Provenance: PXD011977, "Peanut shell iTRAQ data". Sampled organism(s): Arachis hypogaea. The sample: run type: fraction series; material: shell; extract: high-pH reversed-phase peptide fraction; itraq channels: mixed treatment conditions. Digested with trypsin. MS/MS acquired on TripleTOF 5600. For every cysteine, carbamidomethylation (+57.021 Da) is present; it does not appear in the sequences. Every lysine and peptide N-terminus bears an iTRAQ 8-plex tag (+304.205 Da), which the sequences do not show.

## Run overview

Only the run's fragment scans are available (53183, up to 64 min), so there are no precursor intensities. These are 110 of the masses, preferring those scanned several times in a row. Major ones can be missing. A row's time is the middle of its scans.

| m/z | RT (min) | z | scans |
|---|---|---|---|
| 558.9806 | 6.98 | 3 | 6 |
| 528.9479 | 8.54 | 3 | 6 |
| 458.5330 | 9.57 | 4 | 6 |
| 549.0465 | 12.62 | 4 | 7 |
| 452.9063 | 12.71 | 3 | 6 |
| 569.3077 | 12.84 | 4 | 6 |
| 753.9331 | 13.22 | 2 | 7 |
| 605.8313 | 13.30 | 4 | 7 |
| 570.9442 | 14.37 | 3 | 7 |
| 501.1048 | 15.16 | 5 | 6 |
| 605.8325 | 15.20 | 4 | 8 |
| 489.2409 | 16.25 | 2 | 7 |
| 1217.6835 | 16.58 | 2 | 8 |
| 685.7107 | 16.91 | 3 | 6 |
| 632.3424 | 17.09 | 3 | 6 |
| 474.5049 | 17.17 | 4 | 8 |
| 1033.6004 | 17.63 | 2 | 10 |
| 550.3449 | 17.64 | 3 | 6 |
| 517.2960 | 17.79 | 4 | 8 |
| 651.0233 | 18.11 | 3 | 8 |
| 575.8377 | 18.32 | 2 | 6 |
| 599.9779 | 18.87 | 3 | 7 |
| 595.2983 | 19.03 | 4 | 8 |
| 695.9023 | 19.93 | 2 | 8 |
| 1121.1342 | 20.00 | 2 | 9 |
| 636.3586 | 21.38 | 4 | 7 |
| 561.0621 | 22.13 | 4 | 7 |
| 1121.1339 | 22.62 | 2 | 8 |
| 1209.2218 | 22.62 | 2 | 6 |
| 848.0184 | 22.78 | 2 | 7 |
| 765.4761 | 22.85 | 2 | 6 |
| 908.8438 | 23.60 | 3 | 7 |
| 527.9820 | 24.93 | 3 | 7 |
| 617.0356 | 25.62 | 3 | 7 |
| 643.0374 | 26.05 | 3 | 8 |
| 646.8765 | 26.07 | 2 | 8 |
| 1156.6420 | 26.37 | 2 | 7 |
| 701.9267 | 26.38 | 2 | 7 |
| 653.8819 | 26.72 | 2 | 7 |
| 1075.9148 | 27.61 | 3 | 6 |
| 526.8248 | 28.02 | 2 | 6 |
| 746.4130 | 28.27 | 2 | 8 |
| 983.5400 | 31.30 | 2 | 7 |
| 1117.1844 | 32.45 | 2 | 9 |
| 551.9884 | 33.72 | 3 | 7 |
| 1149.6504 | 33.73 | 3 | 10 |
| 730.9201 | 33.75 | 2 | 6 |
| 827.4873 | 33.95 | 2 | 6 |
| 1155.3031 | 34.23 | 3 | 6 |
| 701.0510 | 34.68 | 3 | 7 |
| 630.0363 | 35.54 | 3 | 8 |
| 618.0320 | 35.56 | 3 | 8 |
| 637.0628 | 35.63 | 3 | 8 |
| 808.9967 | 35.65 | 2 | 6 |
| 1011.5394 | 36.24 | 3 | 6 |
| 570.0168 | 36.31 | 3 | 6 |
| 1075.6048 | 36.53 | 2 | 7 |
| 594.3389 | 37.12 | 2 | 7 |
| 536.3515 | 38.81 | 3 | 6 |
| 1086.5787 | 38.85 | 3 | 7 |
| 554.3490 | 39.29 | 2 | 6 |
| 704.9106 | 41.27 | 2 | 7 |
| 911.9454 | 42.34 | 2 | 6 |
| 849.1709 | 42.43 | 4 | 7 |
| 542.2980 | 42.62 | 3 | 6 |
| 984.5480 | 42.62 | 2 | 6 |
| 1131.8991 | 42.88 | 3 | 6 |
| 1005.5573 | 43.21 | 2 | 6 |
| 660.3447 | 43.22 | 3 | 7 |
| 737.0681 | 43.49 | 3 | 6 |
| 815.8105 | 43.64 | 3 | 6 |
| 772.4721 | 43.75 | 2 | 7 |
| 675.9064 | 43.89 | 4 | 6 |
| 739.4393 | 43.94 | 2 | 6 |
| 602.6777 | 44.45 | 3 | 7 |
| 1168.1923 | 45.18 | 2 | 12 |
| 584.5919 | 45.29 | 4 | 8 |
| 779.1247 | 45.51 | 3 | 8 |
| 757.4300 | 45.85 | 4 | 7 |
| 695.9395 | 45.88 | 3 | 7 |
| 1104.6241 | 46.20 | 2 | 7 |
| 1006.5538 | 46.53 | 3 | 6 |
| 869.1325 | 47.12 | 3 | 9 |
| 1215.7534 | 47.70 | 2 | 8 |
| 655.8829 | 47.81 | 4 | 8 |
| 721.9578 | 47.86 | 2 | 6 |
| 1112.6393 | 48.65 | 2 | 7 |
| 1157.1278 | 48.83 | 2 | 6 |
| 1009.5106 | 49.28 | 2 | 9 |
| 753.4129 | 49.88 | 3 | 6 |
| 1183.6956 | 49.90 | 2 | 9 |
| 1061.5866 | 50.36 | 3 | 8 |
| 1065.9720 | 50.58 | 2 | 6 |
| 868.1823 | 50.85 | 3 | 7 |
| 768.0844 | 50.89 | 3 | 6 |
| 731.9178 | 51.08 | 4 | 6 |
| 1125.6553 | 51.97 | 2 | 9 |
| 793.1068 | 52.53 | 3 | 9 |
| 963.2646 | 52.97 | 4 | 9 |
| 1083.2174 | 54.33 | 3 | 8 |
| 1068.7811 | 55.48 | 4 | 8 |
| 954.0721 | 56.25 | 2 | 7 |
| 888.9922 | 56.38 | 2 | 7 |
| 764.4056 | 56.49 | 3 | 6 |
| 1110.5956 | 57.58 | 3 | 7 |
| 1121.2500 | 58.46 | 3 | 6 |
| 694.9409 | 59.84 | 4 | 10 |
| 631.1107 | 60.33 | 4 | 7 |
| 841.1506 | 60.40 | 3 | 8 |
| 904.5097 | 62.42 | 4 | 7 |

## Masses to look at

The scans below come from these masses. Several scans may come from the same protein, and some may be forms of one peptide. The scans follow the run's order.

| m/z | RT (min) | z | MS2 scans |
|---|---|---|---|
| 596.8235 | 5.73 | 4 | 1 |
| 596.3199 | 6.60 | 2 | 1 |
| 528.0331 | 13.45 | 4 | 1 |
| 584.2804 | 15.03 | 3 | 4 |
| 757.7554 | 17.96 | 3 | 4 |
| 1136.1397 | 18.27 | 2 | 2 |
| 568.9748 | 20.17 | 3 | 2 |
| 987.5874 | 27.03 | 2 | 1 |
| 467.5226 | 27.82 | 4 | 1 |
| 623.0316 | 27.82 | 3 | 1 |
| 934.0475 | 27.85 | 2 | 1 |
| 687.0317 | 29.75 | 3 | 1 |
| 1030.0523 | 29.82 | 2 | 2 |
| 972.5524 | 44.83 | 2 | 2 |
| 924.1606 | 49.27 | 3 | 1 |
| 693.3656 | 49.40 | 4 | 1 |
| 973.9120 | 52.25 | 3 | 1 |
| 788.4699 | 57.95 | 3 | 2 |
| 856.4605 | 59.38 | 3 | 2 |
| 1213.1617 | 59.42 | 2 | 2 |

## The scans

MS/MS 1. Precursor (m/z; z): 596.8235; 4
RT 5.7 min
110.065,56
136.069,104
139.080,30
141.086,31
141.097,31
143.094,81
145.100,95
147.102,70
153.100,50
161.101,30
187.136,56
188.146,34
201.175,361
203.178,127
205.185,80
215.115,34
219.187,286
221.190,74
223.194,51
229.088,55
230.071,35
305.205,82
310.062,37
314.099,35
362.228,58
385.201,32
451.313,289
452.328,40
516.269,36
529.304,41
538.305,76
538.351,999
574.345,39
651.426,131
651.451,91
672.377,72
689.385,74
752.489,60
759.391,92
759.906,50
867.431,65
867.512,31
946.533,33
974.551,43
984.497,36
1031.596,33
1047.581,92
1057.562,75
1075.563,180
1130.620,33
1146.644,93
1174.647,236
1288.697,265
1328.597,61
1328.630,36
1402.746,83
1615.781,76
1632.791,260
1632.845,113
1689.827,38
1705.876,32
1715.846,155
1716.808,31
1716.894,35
Proposed peptides:
- GGGGRPSTTVNNDDTLSK [99%]
Interpreted peaks: [(451.31, "y1"), (538.35, "y2"), (651.43, "y3"), (752.49, "y4"), (867.51, "y5"), (362.23, "b1"), (974.55, "b8"), (1075.56, "b9"), (1174.65, "b10"), (1288.70, "b11"), (1402.75, "b12"), (759.39, "b13(2+)"), (1632.79, "b14"), (867.43, "b15(2+)"), (672.38, "b5-NH3"), (1057.56, "b9-H2O"), (1615.78, "b14-NH3"), (1715.85, "b15-H2O"), (1716.81, "b15-NH3"), (1047.58, "a9")]

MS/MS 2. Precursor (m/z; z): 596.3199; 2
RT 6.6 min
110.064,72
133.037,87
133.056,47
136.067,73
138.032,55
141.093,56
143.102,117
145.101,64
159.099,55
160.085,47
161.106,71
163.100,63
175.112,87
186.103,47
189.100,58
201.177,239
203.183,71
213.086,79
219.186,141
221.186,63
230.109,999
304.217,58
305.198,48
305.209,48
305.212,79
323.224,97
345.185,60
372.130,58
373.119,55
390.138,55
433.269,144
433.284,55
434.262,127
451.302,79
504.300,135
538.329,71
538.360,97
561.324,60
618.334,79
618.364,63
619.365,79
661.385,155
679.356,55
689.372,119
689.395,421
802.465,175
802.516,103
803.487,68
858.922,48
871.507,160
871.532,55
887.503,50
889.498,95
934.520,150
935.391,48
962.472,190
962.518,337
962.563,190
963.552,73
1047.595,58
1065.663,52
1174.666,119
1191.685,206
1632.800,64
Proposed peptides:
- QAGGALCPN [99%]
Interpreted peaks: [(230.11, "y2"), (390.14, "y3"), (433.27, "b1"), (504.30, "b2"), (561.32, "b3"), (618.33, "b4"), (689.40, "b5"), (802.47, "b6"), (962.52, "b7"), (213.09, "y2-NH3"), (372.13, "y3-H2O"), (373.12, "y3-NH3"), (661.39, "a5"), (305.21, "whole tag")]

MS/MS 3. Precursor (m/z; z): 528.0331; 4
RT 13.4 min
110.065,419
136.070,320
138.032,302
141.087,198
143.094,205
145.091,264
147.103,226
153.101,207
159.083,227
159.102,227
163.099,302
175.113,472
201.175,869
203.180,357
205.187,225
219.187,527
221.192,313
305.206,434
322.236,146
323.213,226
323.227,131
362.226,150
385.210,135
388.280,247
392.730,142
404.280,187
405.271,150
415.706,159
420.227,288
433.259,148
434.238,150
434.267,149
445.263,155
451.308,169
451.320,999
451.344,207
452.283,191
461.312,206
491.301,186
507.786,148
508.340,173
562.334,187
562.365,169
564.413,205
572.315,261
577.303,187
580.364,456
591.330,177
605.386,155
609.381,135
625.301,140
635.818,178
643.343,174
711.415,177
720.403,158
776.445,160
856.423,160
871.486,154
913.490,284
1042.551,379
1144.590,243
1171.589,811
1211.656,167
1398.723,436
Proposed peptides:
- RHWEEEVQMEK [99%]
Interpreted peaks: [(451.32, "y1"), (580.36, "y2"), (711.42, "y3"), (420.23, "y4(2+)"), (461.31, "b1"), (392.73, "b3(2+)"), (913.49, "b4"), (1042.55, "b5"), (1171.59, "b6"), (635.82, "b7(2+)"), (1398.72, "b8")]

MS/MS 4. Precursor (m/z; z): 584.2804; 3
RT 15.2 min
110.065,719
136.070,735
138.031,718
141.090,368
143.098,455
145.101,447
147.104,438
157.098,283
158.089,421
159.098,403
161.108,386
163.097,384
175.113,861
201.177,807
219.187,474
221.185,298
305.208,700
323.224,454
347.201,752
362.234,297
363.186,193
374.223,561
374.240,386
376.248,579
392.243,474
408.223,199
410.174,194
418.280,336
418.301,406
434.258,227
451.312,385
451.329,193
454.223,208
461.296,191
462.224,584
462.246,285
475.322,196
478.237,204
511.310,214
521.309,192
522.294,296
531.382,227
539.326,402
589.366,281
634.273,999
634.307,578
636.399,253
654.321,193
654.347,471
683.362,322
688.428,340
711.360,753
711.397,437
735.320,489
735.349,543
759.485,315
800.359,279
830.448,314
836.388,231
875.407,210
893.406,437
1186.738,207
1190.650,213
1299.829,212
Proposed peptides:
- SFN[Deamidated]GFGTTGDDATR [98%]
Interpreted peaks: [(347.20, "y3"), (462.22, "y4"), (634.27, "y6"), (735.32, "y7"), (836.39, "y8"), (893.41, "y9"), (392.24, "b1"), (654.35, "b3"), (711.36, "b4"), (410.17, "y8-NH3(2+)"), (521.31, "b2-H2O"), (511.31, "a2"), (683.36, "a4")]

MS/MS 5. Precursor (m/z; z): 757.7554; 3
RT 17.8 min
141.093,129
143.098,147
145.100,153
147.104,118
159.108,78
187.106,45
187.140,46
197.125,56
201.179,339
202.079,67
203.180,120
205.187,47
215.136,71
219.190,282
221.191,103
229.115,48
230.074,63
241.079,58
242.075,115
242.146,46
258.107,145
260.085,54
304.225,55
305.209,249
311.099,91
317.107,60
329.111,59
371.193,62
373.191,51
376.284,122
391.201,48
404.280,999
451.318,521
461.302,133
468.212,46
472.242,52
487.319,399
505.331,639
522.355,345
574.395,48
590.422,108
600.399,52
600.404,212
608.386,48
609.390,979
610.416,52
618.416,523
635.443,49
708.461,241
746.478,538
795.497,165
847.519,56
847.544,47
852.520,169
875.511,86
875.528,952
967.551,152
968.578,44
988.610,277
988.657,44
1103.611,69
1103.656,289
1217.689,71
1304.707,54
Proposed peptides:
- VTIQEIDNSN[Deamidated]GSVSAK [95%]
Interpreted peaks: [(451.32, "y1"), (522.36, "y2"), (609.39, "y3"), (708.46, "y4"), (795.50, "y5"), (852.52, "y6"), (967.55, "y7"), (404.28, "b1"), (505.33, "b2"), (618.42, "b3"), (746.48, "b4"), (875.51, "b5"), (988.61, "b6"), (1103.61, "b7"), (1217.69, "b8"), (1304.71, "b9"), (487.32, "b2-H2O"), (600.40, "b3-H2O"), (376.28, "a1"), (590.42, "a3"), (847.52, "a5"), (371.19, "internal IQE"), (472.24, "internal TIQE")]

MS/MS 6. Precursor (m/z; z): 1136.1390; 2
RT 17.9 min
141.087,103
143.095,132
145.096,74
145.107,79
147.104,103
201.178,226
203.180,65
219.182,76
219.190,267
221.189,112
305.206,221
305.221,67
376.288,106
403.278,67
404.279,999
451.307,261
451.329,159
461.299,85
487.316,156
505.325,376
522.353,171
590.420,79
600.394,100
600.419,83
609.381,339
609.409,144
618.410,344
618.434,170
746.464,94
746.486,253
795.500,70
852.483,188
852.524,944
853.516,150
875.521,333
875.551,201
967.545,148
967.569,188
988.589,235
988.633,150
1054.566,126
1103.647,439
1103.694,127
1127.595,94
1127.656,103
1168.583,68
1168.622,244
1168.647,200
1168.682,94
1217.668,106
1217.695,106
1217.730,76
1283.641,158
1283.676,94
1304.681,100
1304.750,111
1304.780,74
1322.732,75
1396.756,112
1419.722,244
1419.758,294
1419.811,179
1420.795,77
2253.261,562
The same neutral mass as scan 5, in a different charge state and at about the same time. Recurring here: scan 5's b6, b8, b9, y2, y3, y5, y6 and y7.
Proposed peptides:
- VTIQEIDNSN[Deamidated]GSVSAK [95%]
Interpreted peaks: [(522.35, "y2"), (609.38, "y3"), (795.50, "y5"), (852.52, "y6"), (967.55, "y7"), (1054.57, "y8"), (1168.62, "y9"), (1283.64, "y10"), (404.28, "b1"), (505.33, "b2"), (618.41, "b3"), (746.46, "b4"), (875.52, "b5"), (988.59, "b6"), (1217.67, "b8"), (1304.68, "b9"), (1419.72, "b10"), (487.32, "b2-H2O"), (600.39, "b3-H2O"), (376.29, "a1"), (590.42, "a3"), (1127.60, "precursor-NH3(2+)")]

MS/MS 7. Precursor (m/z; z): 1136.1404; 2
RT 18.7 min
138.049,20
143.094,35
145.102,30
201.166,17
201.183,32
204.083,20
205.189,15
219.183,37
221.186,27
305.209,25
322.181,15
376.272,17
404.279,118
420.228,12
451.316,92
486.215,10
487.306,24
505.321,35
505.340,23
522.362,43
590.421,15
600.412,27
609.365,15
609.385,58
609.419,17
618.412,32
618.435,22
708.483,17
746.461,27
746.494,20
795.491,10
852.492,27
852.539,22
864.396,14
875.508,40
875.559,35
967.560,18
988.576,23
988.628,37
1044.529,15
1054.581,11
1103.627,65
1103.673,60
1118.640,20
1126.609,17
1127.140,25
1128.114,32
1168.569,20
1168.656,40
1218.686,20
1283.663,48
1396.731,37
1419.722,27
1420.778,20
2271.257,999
The same precursor as scan 6. Shared peaks include that scan's b4, b5, b10, y2, y3, y5, y8 and y10.
Proposed peptides:
- VTIQEIDNSN[Deamidated]GSVSAK [95%]
Interpreted peaks: [(451.32, "y1"), (522.36, "y2"), (609.39, "y3"), (795.49, "y5"), (1054.58, "y8"), (1283.66, "y10"), (1396.73, "y11"), (404.28, "b1"), (505.32, "b2"), (618.41, "b3"), (746.46, "b4"), (875.51, "b5"), (1103.63, "b7"), (1419.72, "b10"), (600.41, "b3-H2O"), (590.42, "a3"), (486.22, "internal QEID"), (305.21, "whole tag")]

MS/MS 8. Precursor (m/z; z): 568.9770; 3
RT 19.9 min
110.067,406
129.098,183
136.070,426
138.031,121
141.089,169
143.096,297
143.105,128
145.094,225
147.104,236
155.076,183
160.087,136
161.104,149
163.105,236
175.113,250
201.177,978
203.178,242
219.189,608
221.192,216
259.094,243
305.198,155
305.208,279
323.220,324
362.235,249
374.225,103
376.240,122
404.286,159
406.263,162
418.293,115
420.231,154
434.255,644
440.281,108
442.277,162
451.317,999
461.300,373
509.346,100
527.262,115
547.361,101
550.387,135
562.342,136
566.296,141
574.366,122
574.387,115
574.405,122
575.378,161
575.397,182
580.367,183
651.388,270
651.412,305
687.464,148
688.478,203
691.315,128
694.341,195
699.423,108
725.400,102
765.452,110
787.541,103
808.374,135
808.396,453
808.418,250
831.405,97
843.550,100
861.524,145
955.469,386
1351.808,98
Proposed peptides:
- EMENFVAEK [99%]
Interpreted peaks: [(451.32, "y1"), (580.37, "y2"), (651.39, "y3"), (434.26, "b1"), (694.34, "b3"), (808.37, "b4"), (562.34, "y2-H2O"), (406.26, "a1")]

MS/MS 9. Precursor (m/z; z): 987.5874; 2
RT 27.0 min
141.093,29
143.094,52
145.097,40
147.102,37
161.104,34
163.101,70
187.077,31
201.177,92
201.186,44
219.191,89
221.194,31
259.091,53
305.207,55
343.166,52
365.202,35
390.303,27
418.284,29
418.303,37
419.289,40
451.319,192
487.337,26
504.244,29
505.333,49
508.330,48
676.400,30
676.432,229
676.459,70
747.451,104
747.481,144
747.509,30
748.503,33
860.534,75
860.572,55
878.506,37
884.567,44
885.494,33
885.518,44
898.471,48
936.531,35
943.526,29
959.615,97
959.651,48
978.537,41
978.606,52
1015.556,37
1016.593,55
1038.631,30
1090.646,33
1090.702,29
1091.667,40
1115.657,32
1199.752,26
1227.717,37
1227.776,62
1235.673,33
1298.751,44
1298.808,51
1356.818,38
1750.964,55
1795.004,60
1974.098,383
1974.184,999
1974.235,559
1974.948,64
Proposed peptides:
- LSIEIVMHAPAGK [99%]
Interpreted peaks: [(451.32, "y1"), (508.33, "y2"), (676.43, "y4"), (747.48, "y5"), (1015.56, "y7"), (418.30, "b1"), (505.33, "b2"), (747.45, "b4"), (860.53, "b5"), (959.62, "b6"), (1090.65, "b7"), (1227.72, "b8"), (1298.75, "b9"), (390.30, "a1"), (1974.18, "precursor")]

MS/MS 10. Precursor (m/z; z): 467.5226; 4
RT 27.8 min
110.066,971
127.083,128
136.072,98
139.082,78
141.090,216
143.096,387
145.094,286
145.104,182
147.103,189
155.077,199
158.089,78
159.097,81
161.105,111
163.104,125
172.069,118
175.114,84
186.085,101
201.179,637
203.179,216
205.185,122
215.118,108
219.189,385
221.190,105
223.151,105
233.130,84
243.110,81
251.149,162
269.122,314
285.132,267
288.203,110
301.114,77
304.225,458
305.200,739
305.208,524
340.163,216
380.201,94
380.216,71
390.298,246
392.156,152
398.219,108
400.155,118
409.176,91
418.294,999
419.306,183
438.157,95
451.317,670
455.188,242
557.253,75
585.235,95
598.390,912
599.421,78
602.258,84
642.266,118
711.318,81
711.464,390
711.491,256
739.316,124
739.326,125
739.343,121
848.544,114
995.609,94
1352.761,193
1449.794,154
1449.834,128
Proposed peptides:
- LPGNADFHLFK [99%]
Interpreted peaks: [(451.32, "y1"), (598.39, "y2"), (711.46, "y3"), (848.54, "y4"), (995.61, "y5"), (1352.76, "y9"), (1449.79, "y10"), (418.29, "b1"), (390.30, "a1"), (243.11, "internal GNA"), (301.11, "internal NAD"), (340.16, "internal PGNA"), (398.22, "internal FHL"), (455.19, "internal PGNAD"), (602.26, "internal PGNADF")]

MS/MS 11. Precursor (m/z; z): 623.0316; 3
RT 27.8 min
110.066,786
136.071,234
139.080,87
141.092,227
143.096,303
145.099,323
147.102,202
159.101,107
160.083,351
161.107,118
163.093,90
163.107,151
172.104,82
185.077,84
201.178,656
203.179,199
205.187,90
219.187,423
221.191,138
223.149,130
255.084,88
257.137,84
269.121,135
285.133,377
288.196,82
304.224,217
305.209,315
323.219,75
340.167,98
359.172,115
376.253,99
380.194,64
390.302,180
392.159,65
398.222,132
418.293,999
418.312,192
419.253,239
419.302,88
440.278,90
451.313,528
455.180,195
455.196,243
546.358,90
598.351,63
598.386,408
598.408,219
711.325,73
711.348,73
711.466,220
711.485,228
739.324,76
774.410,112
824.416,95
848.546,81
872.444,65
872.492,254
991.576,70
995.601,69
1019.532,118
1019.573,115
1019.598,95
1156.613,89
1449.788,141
The same neutral mass as scan 10, in a different charge state and at about the same time. Recurring here: scan 10's b1, y1, y2, y3, y4, y5 and y10.
Proposed peptides:
- LPGNADFHLFK [99%]
Interpreted peaks: [(451.31, "y1"), (598.39, "y2"), (711.47, "y3"), (848.55, "y4"), (995.60, "y5"), (1449.79, "y10"), (418.29, "b1"), (872.49, "b6"), (1019.53, "b7"), (1156.61, "b8"), (390.30, "a1"), (398.22, "internal FHL")]

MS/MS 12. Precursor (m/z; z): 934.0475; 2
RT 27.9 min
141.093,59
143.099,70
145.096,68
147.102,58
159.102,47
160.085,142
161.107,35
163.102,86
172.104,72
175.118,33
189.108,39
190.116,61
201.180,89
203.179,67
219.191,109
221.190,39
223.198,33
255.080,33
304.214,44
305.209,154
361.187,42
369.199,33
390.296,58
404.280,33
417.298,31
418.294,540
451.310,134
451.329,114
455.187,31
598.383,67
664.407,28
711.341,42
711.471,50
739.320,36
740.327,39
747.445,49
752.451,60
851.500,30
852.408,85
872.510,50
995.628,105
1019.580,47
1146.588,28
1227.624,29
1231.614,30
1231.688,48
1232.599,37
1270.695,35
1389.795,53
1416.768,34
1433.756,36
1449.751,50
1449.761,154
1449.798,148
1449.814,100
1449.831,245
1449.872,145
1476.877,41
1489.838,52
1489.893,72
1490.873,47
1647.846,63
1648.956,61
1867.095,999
The same neutral mass as scan 11, in a different charge state and at about the same time. The peaks in common include scan 11's b1, y1, y2, y3 and y10.
Proposed peptides:
- LPGNADFHLFK [90%]
Interpreted peaks: [(451.31, "y1"), (598.38, "y2"), (711.47, "y3"), (1449.76, "y10"), (418.29, "b1"), (1416.77, "b10"), (390.30, "a1"), (305.21, "whole tag")]

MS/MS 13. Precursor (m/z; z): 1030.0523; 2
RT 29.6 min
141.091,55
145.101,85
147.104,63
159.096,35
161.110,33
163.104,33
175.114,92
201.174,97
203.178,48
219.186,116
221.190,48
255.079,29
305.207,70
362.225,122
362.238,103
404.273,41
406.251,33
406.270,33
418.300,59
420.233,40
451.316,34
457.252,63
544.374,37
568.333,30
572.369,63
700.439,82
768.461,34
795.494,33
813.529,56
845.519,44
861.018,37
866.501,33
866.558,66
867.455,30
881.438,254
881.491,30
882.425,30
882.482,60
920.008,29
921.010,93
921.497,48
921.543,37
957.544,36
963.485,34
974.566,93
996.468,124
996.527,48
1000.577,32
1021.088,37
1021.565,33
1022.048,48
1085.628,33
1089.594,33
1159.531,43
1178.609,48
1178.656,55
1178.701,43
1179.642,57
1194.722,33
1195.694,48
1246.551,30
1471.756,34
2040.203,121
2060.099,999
Proposed peptides:
- GPIQISYN[Deamidated]FNYGPAGR [99%]
Interpreted peaks: [(457.25, "y5"), (881.44, "y8"), (996.47, "y9"), (1159.53, "y10"), (1246.55, "y11"), (362.24, "b1"), (572.37, "b3"), (700.44, "b4"), (813.53, "b5"), (1178.66, "b8"), (544.37, "a3")]

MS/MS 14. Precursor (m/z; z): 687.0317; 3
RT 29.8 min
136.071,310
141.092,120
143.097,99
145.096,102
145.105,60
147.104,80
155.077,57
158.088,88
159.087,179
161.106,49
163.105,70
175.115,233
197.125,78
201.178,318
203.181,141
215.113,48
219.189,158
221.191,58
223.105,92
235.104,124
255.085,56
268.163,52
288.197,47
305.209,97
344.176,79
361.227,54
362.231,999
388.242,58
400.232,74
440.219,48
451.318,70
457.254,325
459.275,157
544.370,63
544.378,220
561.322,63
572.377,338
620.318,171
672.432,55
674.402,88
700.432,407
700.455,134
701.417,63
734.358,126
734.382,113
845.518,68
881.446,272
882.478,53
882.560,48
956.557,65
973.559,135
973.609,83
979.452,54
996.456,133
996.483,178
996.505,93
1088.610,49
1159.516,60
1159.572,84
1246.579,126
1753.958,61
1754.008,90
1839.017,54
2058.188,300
The same neutral mass as scan 13, at another charge and at about the same time. Recurring here: that scan's b1, b3, b4, y5, y9 and y10.
Proposed peptides:
- GPIQISYN[Deamidated]FNYGPAGR [95%]
Interpreted peaks: [(400.23, "y4"), (457.25, "y5"), (620.32, "y6"), (734.36, "y7"), (996.46, "y9"), (1159.52, "y10"), (362.23, "b1"), (572.38, "b3"), (700.43, "b4"), (215.11, "y2-NH3"), (544.38, "a3"), (672.43, "a4")]

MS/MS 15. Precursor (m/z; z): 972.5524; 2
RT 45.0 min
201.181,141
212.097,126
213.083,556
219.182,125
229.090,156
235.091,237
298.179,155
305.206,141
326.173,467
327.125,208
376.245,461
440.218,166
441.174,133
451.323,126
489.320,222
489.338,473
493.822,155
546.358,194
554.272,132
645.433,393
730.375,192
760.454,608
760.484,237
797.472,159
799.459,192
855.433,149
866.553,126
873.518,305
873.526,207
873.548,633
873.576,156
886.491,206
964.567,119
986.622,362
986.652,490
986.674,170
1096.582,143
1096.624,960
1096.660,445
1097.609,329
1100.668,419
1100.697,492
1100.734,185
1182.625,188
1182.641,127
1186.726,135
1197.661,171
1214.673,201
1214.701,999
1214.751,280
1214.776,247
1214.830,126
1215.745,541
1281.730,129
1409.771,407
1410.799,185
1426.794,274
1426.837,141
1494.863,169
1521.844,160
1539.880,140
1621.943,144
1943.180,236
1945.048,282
Proposed peptides:
- AIGVDLLNNPDLVATD [99%]
Interpreted peaks: [(235.09, "y2"), (730.38, "y7"), (376.25, "b1"), (489.34, "b2"), (546.36, "b3"), (645.43, "b4"), (760.45, "b5"), (873.53, "b6"), (986.62, "b7"), (1100.67, "b8"), (1214.70, "b9"), (1426.79, "b11"), (1539.88, "b12"), (1197.66, "b9-NH3"), (1409.77, "b11-NH3"), (1521.84, "b12-H2O"), (326.17, "internal PDL"), (440.22, "internal NPDL"), (441.17, "internal NNPD")]

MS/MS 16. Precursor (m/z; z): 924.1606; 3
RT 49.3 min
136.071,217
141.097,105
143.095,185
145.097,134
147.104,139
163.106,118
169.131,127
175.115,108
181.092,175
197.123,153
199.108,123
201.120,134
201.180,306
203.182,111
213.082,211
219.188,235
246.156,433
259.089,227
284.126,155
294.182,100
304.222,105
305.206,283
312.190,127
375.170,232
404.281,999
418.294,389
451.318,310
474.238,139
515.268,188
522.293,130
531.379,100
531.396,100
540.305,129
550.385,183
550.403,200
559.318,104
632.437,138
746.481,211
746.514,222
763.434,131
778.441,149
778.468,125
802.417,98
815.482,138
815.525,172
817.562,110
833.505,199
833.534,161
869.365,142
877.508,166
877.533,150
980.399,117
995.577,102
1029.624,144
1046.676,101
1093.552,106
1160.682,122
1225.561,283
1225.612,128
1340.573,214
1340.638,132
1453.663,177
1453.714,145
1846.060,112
Proposed peptides:
- VPGYGVITNIINGGLECGHGPDAR [90%]
Interpreted peaks: [(175.12, "y1"), (246.16, "y2"), (181.09, "y3(2+)"), (869.37, "y8"), (404.28, "b1"), (778.44, "b5"), (877.51, "b6"), (980.40, "y9-H2O"), (284.13, "internal PDA")]

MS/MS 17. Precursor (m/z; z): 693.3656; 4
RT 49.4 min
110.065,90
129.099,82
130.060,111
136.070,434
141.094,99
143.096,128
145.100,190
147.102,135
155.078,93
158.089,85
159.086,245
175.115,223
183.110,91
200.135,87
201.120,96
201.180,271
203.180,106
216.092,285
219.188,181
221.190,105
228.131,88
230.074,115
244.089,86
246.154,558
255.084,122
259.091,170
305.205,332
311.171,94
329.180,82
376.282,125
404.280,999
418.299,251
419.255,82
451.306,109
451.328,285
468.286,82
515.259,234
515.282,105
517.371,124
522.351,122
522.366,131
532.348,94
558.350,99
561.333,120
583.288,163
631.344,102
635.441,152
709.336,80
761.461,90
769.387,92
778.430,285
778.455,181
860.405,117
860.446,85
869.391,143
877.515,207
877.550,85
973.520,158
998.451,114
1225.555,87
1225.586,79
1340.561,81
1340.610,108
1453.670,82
Same neutral mass as scan 16, in a different charge state and at about the same time. The peaks in common include that scan's b1, b5, b6 and y2.
Proposed peptides:
- VPGYGVITNIINGGLECGHGPDAR [90%]
Interpreted peaks: [(246.15, "y2"), (515.26, "y5"), (709.34, "y7"), (1225.56, "y12"), (404.28, "b1"), (558.35, "b3"), (778.43, "b5"), (877.52, "b6"), (376.28, "a1"), (311.17, "internal ITN-H2O"), (329.18, "internal ITN")]

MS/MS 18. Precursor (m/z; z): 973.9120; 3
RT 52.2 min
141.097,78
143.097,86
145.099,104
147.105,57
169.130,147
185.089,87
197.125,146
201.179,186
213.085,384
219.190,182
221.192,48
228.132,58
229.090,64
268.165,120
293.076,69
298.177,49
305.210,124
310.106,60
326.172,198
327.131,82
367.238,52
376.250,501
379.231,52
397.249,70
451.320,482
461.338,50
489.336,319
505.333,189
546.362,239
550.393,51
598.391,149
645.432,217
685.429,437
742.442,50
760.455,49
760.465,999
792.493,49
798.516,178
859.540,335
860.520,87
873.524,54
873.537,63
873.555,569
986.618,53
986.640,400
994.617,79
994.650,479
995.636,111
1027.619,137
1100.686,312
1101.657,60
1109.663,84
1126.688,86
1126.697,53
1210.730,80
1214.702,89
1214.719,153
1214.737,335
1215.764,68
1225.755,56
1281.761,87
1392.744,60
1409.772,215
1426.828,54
Compared with scan 15, the neutral mass is about 975.62 Da heavier. Shared peaks include that scan's b2, b3, b4, b5, b6, b7, b8 and b9.
Proposed peptides:
- AIGVDLLNNPDLVATDPVISFK [99%]
Interpreted peaks: [(451.32, "y1"), (598.39, "y2"), (685.43, "y3"), (798.52, "y4"), (994.62, "y6"), (1109.66, "y7"), (1281.76, "y9"), (376.25, "b1"), (489.34, "b2"), (546.36, "b3"), (645.43, "b4"), (760.46, "b5"), (873.54, "b6"), (986.62, "b7"), (1100.69, "b8"), (1214.70, "b9"), (742.44, "b5-H2O"), (1409.77, "b11-NH3"), (461.34, "a2"), (326.17, "internal PDL"), (327.13, "internal NPD"), (397.25, "internal PVIS")]
Probable co-eluting peptide: TVPSAVPAVVFLSGGQSEEEATLNLNAINQVK [z=4] - b2 505.33, y2 550.39, y4 792.49, b8 1027.62, b9 1126.69, b10 1225.76

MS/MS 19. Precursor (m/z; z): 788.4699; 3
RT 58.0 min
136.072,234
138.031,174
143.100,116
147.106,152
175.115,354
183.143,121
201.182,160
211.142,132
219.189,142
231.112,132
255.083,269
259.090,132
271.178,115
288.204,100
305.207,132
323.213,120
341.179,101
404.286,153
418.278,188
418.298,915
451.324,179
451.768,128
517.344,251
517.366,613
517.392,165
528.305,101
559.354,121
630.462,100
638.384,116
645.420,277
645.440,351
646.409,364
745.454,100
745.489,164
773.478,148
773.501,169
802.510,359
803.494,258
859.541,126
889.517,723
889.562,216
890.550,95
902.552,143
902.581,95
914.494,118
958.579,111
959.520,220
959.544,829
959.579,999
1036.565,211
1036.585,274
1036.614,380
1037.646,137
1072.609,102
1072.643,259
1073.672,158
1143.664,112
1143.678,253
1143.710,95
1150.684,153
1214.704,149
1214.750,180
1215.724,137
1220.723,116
Proposed peptides:
- LVQQEGLAALFSGVSATVLR [99%]
Interpreted peaks: [(288.20, "y2"), (559.35, "y5"), (745.45, "y7"), (889.52, "y9"), (1036.59, "y10"), (1220.72, "y12"), (418.30, "b1"), (517.37, "b2"), (645.42, "b3"), (773.48, "b4"), (959.54, "b6"), (1072.64, "b7"), (1143.66, "b8"), (1214.70, "b9"), (271.18, "y2-NH3"), (745.49, "a4")]

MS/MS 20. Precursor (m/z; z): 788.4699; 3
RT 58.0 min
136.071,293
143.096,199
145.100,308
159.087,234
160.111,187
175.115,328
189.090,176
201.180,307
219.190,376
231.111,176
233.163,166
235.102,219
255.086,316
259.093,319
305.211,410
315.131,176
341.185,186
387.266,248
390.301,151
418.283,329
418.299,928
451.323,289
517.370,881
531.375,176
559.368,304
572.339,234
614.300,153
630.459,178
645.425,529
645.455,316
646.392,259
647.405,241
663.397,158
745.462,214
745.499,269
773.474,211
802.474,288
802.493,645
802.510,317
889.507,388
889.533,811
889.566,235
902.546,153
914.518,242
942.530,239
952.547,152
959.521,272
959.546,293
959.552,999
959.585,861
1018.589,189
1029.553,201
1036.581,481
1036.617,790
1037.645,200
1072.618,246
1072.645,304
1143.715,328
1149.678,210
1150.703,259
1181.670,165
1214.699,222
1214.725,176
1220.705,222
The same precursor as scan 19 and at about the same time. The peaks in common include that scan's b3, b4, b6, b9, y7, y9, y10 and y12.
Proposed peptides:
- LVQQEGLAALFSGVSATVLR [99%]
Interpreted peaks: [(387.27, "y3"), (646.39, "y6"), (745.46, "y7"), (802.47, "y8"), (889.51, "y9"), (1036.58, "y10"), (1149.68, "y11"), (1220.71, "y12"), (418.30, "b1"), (517.37, "b2"), (645.43, "b3"), (773.47, "b4"), (959.55, "b6"), (1072.62, "b7"), (1214.70, "b9"), (942.53, "b6-NH3"), (390.30, "a1"), (315.13, "internal QEG"), (305.21, "whole tag")]

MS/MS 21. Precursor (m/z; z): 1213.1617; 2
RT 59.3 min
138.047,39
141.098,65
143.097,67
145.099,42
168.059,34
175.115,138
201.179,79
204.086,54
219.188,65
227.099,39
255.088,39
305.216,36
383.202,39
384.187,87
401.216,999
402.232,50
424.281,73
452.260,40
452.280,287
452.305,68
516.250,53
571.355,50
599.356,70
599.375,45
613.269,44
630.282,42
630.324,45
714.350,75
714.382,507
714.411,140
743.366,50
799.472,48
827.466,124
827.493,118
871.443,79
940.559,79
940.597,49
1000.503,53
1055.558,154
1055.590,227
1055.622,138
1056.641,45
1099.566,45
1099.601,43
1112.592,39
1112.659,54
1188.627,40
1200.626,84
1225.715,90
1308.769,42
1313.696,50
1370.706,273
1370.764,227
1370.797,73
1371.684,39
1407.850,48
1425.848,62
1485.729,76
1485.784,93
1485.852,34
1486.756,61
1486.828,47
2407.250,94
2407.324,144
Proposed peptides:
- FFDILDGLTVEQINDPER [99%]
Interpreted peaks: [(401.22, "y3"), (516.25, "y4"), (630.28, "y5"), (743.37, "y6"), (871.44, "y7"), (1099.57, "y9"), (1313.70, "y11"), (1370.71, "y12"), (1485.73, "y13"), (452.28, "b1"), (599.36, "b2"), (714.38, "b3"), (827.47, "b4"), (940.56, "b5"), (1055.56, "b6"), (1112.59, "b7"), (383.20, "y3-H2O"), (384.19, "y3-NH3"), (613.27, "y5-NH3"), (424.28, "a1"), (571.36, "a2"), (799.47, "a4"), (305.22, "whole tag")]

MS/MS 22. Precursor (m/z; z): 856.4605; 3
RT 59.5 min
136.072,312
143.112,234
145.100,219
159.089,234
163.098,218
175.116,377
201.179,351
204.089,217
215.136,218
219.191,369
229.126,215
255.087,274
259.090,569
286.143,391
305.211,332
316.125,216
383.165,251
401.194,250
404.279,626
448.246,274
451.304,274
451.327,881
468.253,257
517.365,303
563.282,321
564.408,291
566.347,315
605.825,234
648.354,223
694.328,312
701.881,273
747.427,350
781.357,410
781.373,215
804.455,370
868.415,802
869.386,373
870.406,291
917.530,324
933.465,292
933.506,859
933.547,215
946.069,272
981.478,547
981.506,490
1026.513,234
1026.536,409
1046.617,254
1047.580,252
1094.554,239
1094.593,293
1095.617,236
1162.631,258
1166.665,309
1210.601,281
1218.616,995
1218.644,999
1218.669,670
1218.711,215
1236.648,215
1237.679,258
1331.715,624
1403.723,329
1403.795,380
Proposed peptides: not identified

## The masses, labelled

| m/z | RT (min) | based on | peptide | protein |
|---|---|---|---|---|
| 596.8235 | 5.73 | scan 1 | GGGGRPSTTVNNDDTLSK | XS domain-containing protein (A0A445EGM7) |
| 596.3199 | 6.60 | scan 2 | QAGGALCPN | chitinase (A0A445EUL2) |
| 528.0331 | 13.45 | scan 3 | RHWEEEVQMEK | XS domain-containing protein (A0A445EGM7) |
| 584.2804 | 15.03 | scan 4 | SFN[Deamidated]GFGTTGDDATR | chitinase (A0A445EUL2) |
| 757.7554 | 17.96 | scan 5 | VTIQEIDNSN[Deamidated]GSVSAK | Bet v I/Major latex protein domain-containing protein (A0A445BZQ8) |
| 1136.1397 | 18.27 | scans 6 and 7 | VTIQEIDNSN[Deamidated]GSVSAK | Bet v I/Major latex protein domain-containing protein (A0A445BZQ8) |
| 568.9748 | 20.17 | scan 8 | EMENFVAEK | XS domain-containing protein (A0A445EGM7) |
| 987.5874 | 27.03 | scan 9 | LSIEIVMHAPAGK | Bet v I/Major latex protein domain-containing protein (A0A445BZQ8) |
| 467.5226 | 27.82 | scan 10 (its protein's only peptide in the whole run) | LPGNADFHLFK | eIF(iso)4E (rests on one peptide) |
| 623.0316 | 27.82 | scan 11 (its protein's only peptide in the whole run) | LPGNADFHLFK | eIF(iso)4E (rests on one peptide) |
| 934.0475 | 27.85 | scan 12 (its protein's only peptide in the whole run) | LPGNADFHLFK | eIF(iso)4E (rests on one peptide) |
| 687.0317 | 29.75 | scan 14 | GPIQISYN[Deamidated]FNYGPAGR | chitinase (A0A445EUL2) |
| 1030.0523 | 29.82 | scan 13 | GPIQISYN[Deamidated]FNYGPAGR | chitinase (A0A445EUL2) |
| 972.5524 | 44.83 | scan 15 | AIGVDLLNNPDLVATD | chitinase (A0A445EUL2) |
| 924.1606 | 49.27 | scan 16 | VPGYGVITNIINGGLECGHGPDAR | chitinase (A0A445EUL2) |
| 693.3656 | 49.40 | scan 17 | VPGYGVITNIINGGLECGHGPDAR | chitinase (A0A445EUL2) |
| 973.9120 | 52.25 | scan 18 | AIGVDLLNNPDLVATDPVISFK | chitinase (A0A445EUL2) |
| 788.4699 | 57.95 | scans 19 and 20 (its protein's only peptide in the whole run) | LVQQEGLAALFSGVSATVLR | Mitochondrial uncoupling protein (A0A444WW58) (rests on one peptide) |
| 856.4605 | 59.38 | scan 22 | unknown | - |
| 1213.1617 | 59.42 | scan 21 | FFDILDGLTVEQINDPER | XS domain-containing protein (A0A445EGM7) |

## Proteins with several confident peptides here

- Scans 1, 3, 8 and 21: 4 peptides of XS domain-containing protein (Ahy_A02g009291, A0A445EGM7). These scans cover residues 11-28, 233-250, 653-661 and 678-688 of its 713 residues.
- Scans 2, 4, 13, 14, 15, 16, 17 and 18: 6 peptides of chitinase (Ahy_A01g003887, A0A445EUL2). These scans cover residues 29-37, 123-136, 197-234 and 270-293 of its 333 residues.
- Scans 5, 6, 7 and 9: 2 peptides of Bet v I/Major latex protein domain-containing protein (Ahy_A08g040489, A0A445BZQ8). These scans cover residues 7-19 and 102-117 of its 153 residues.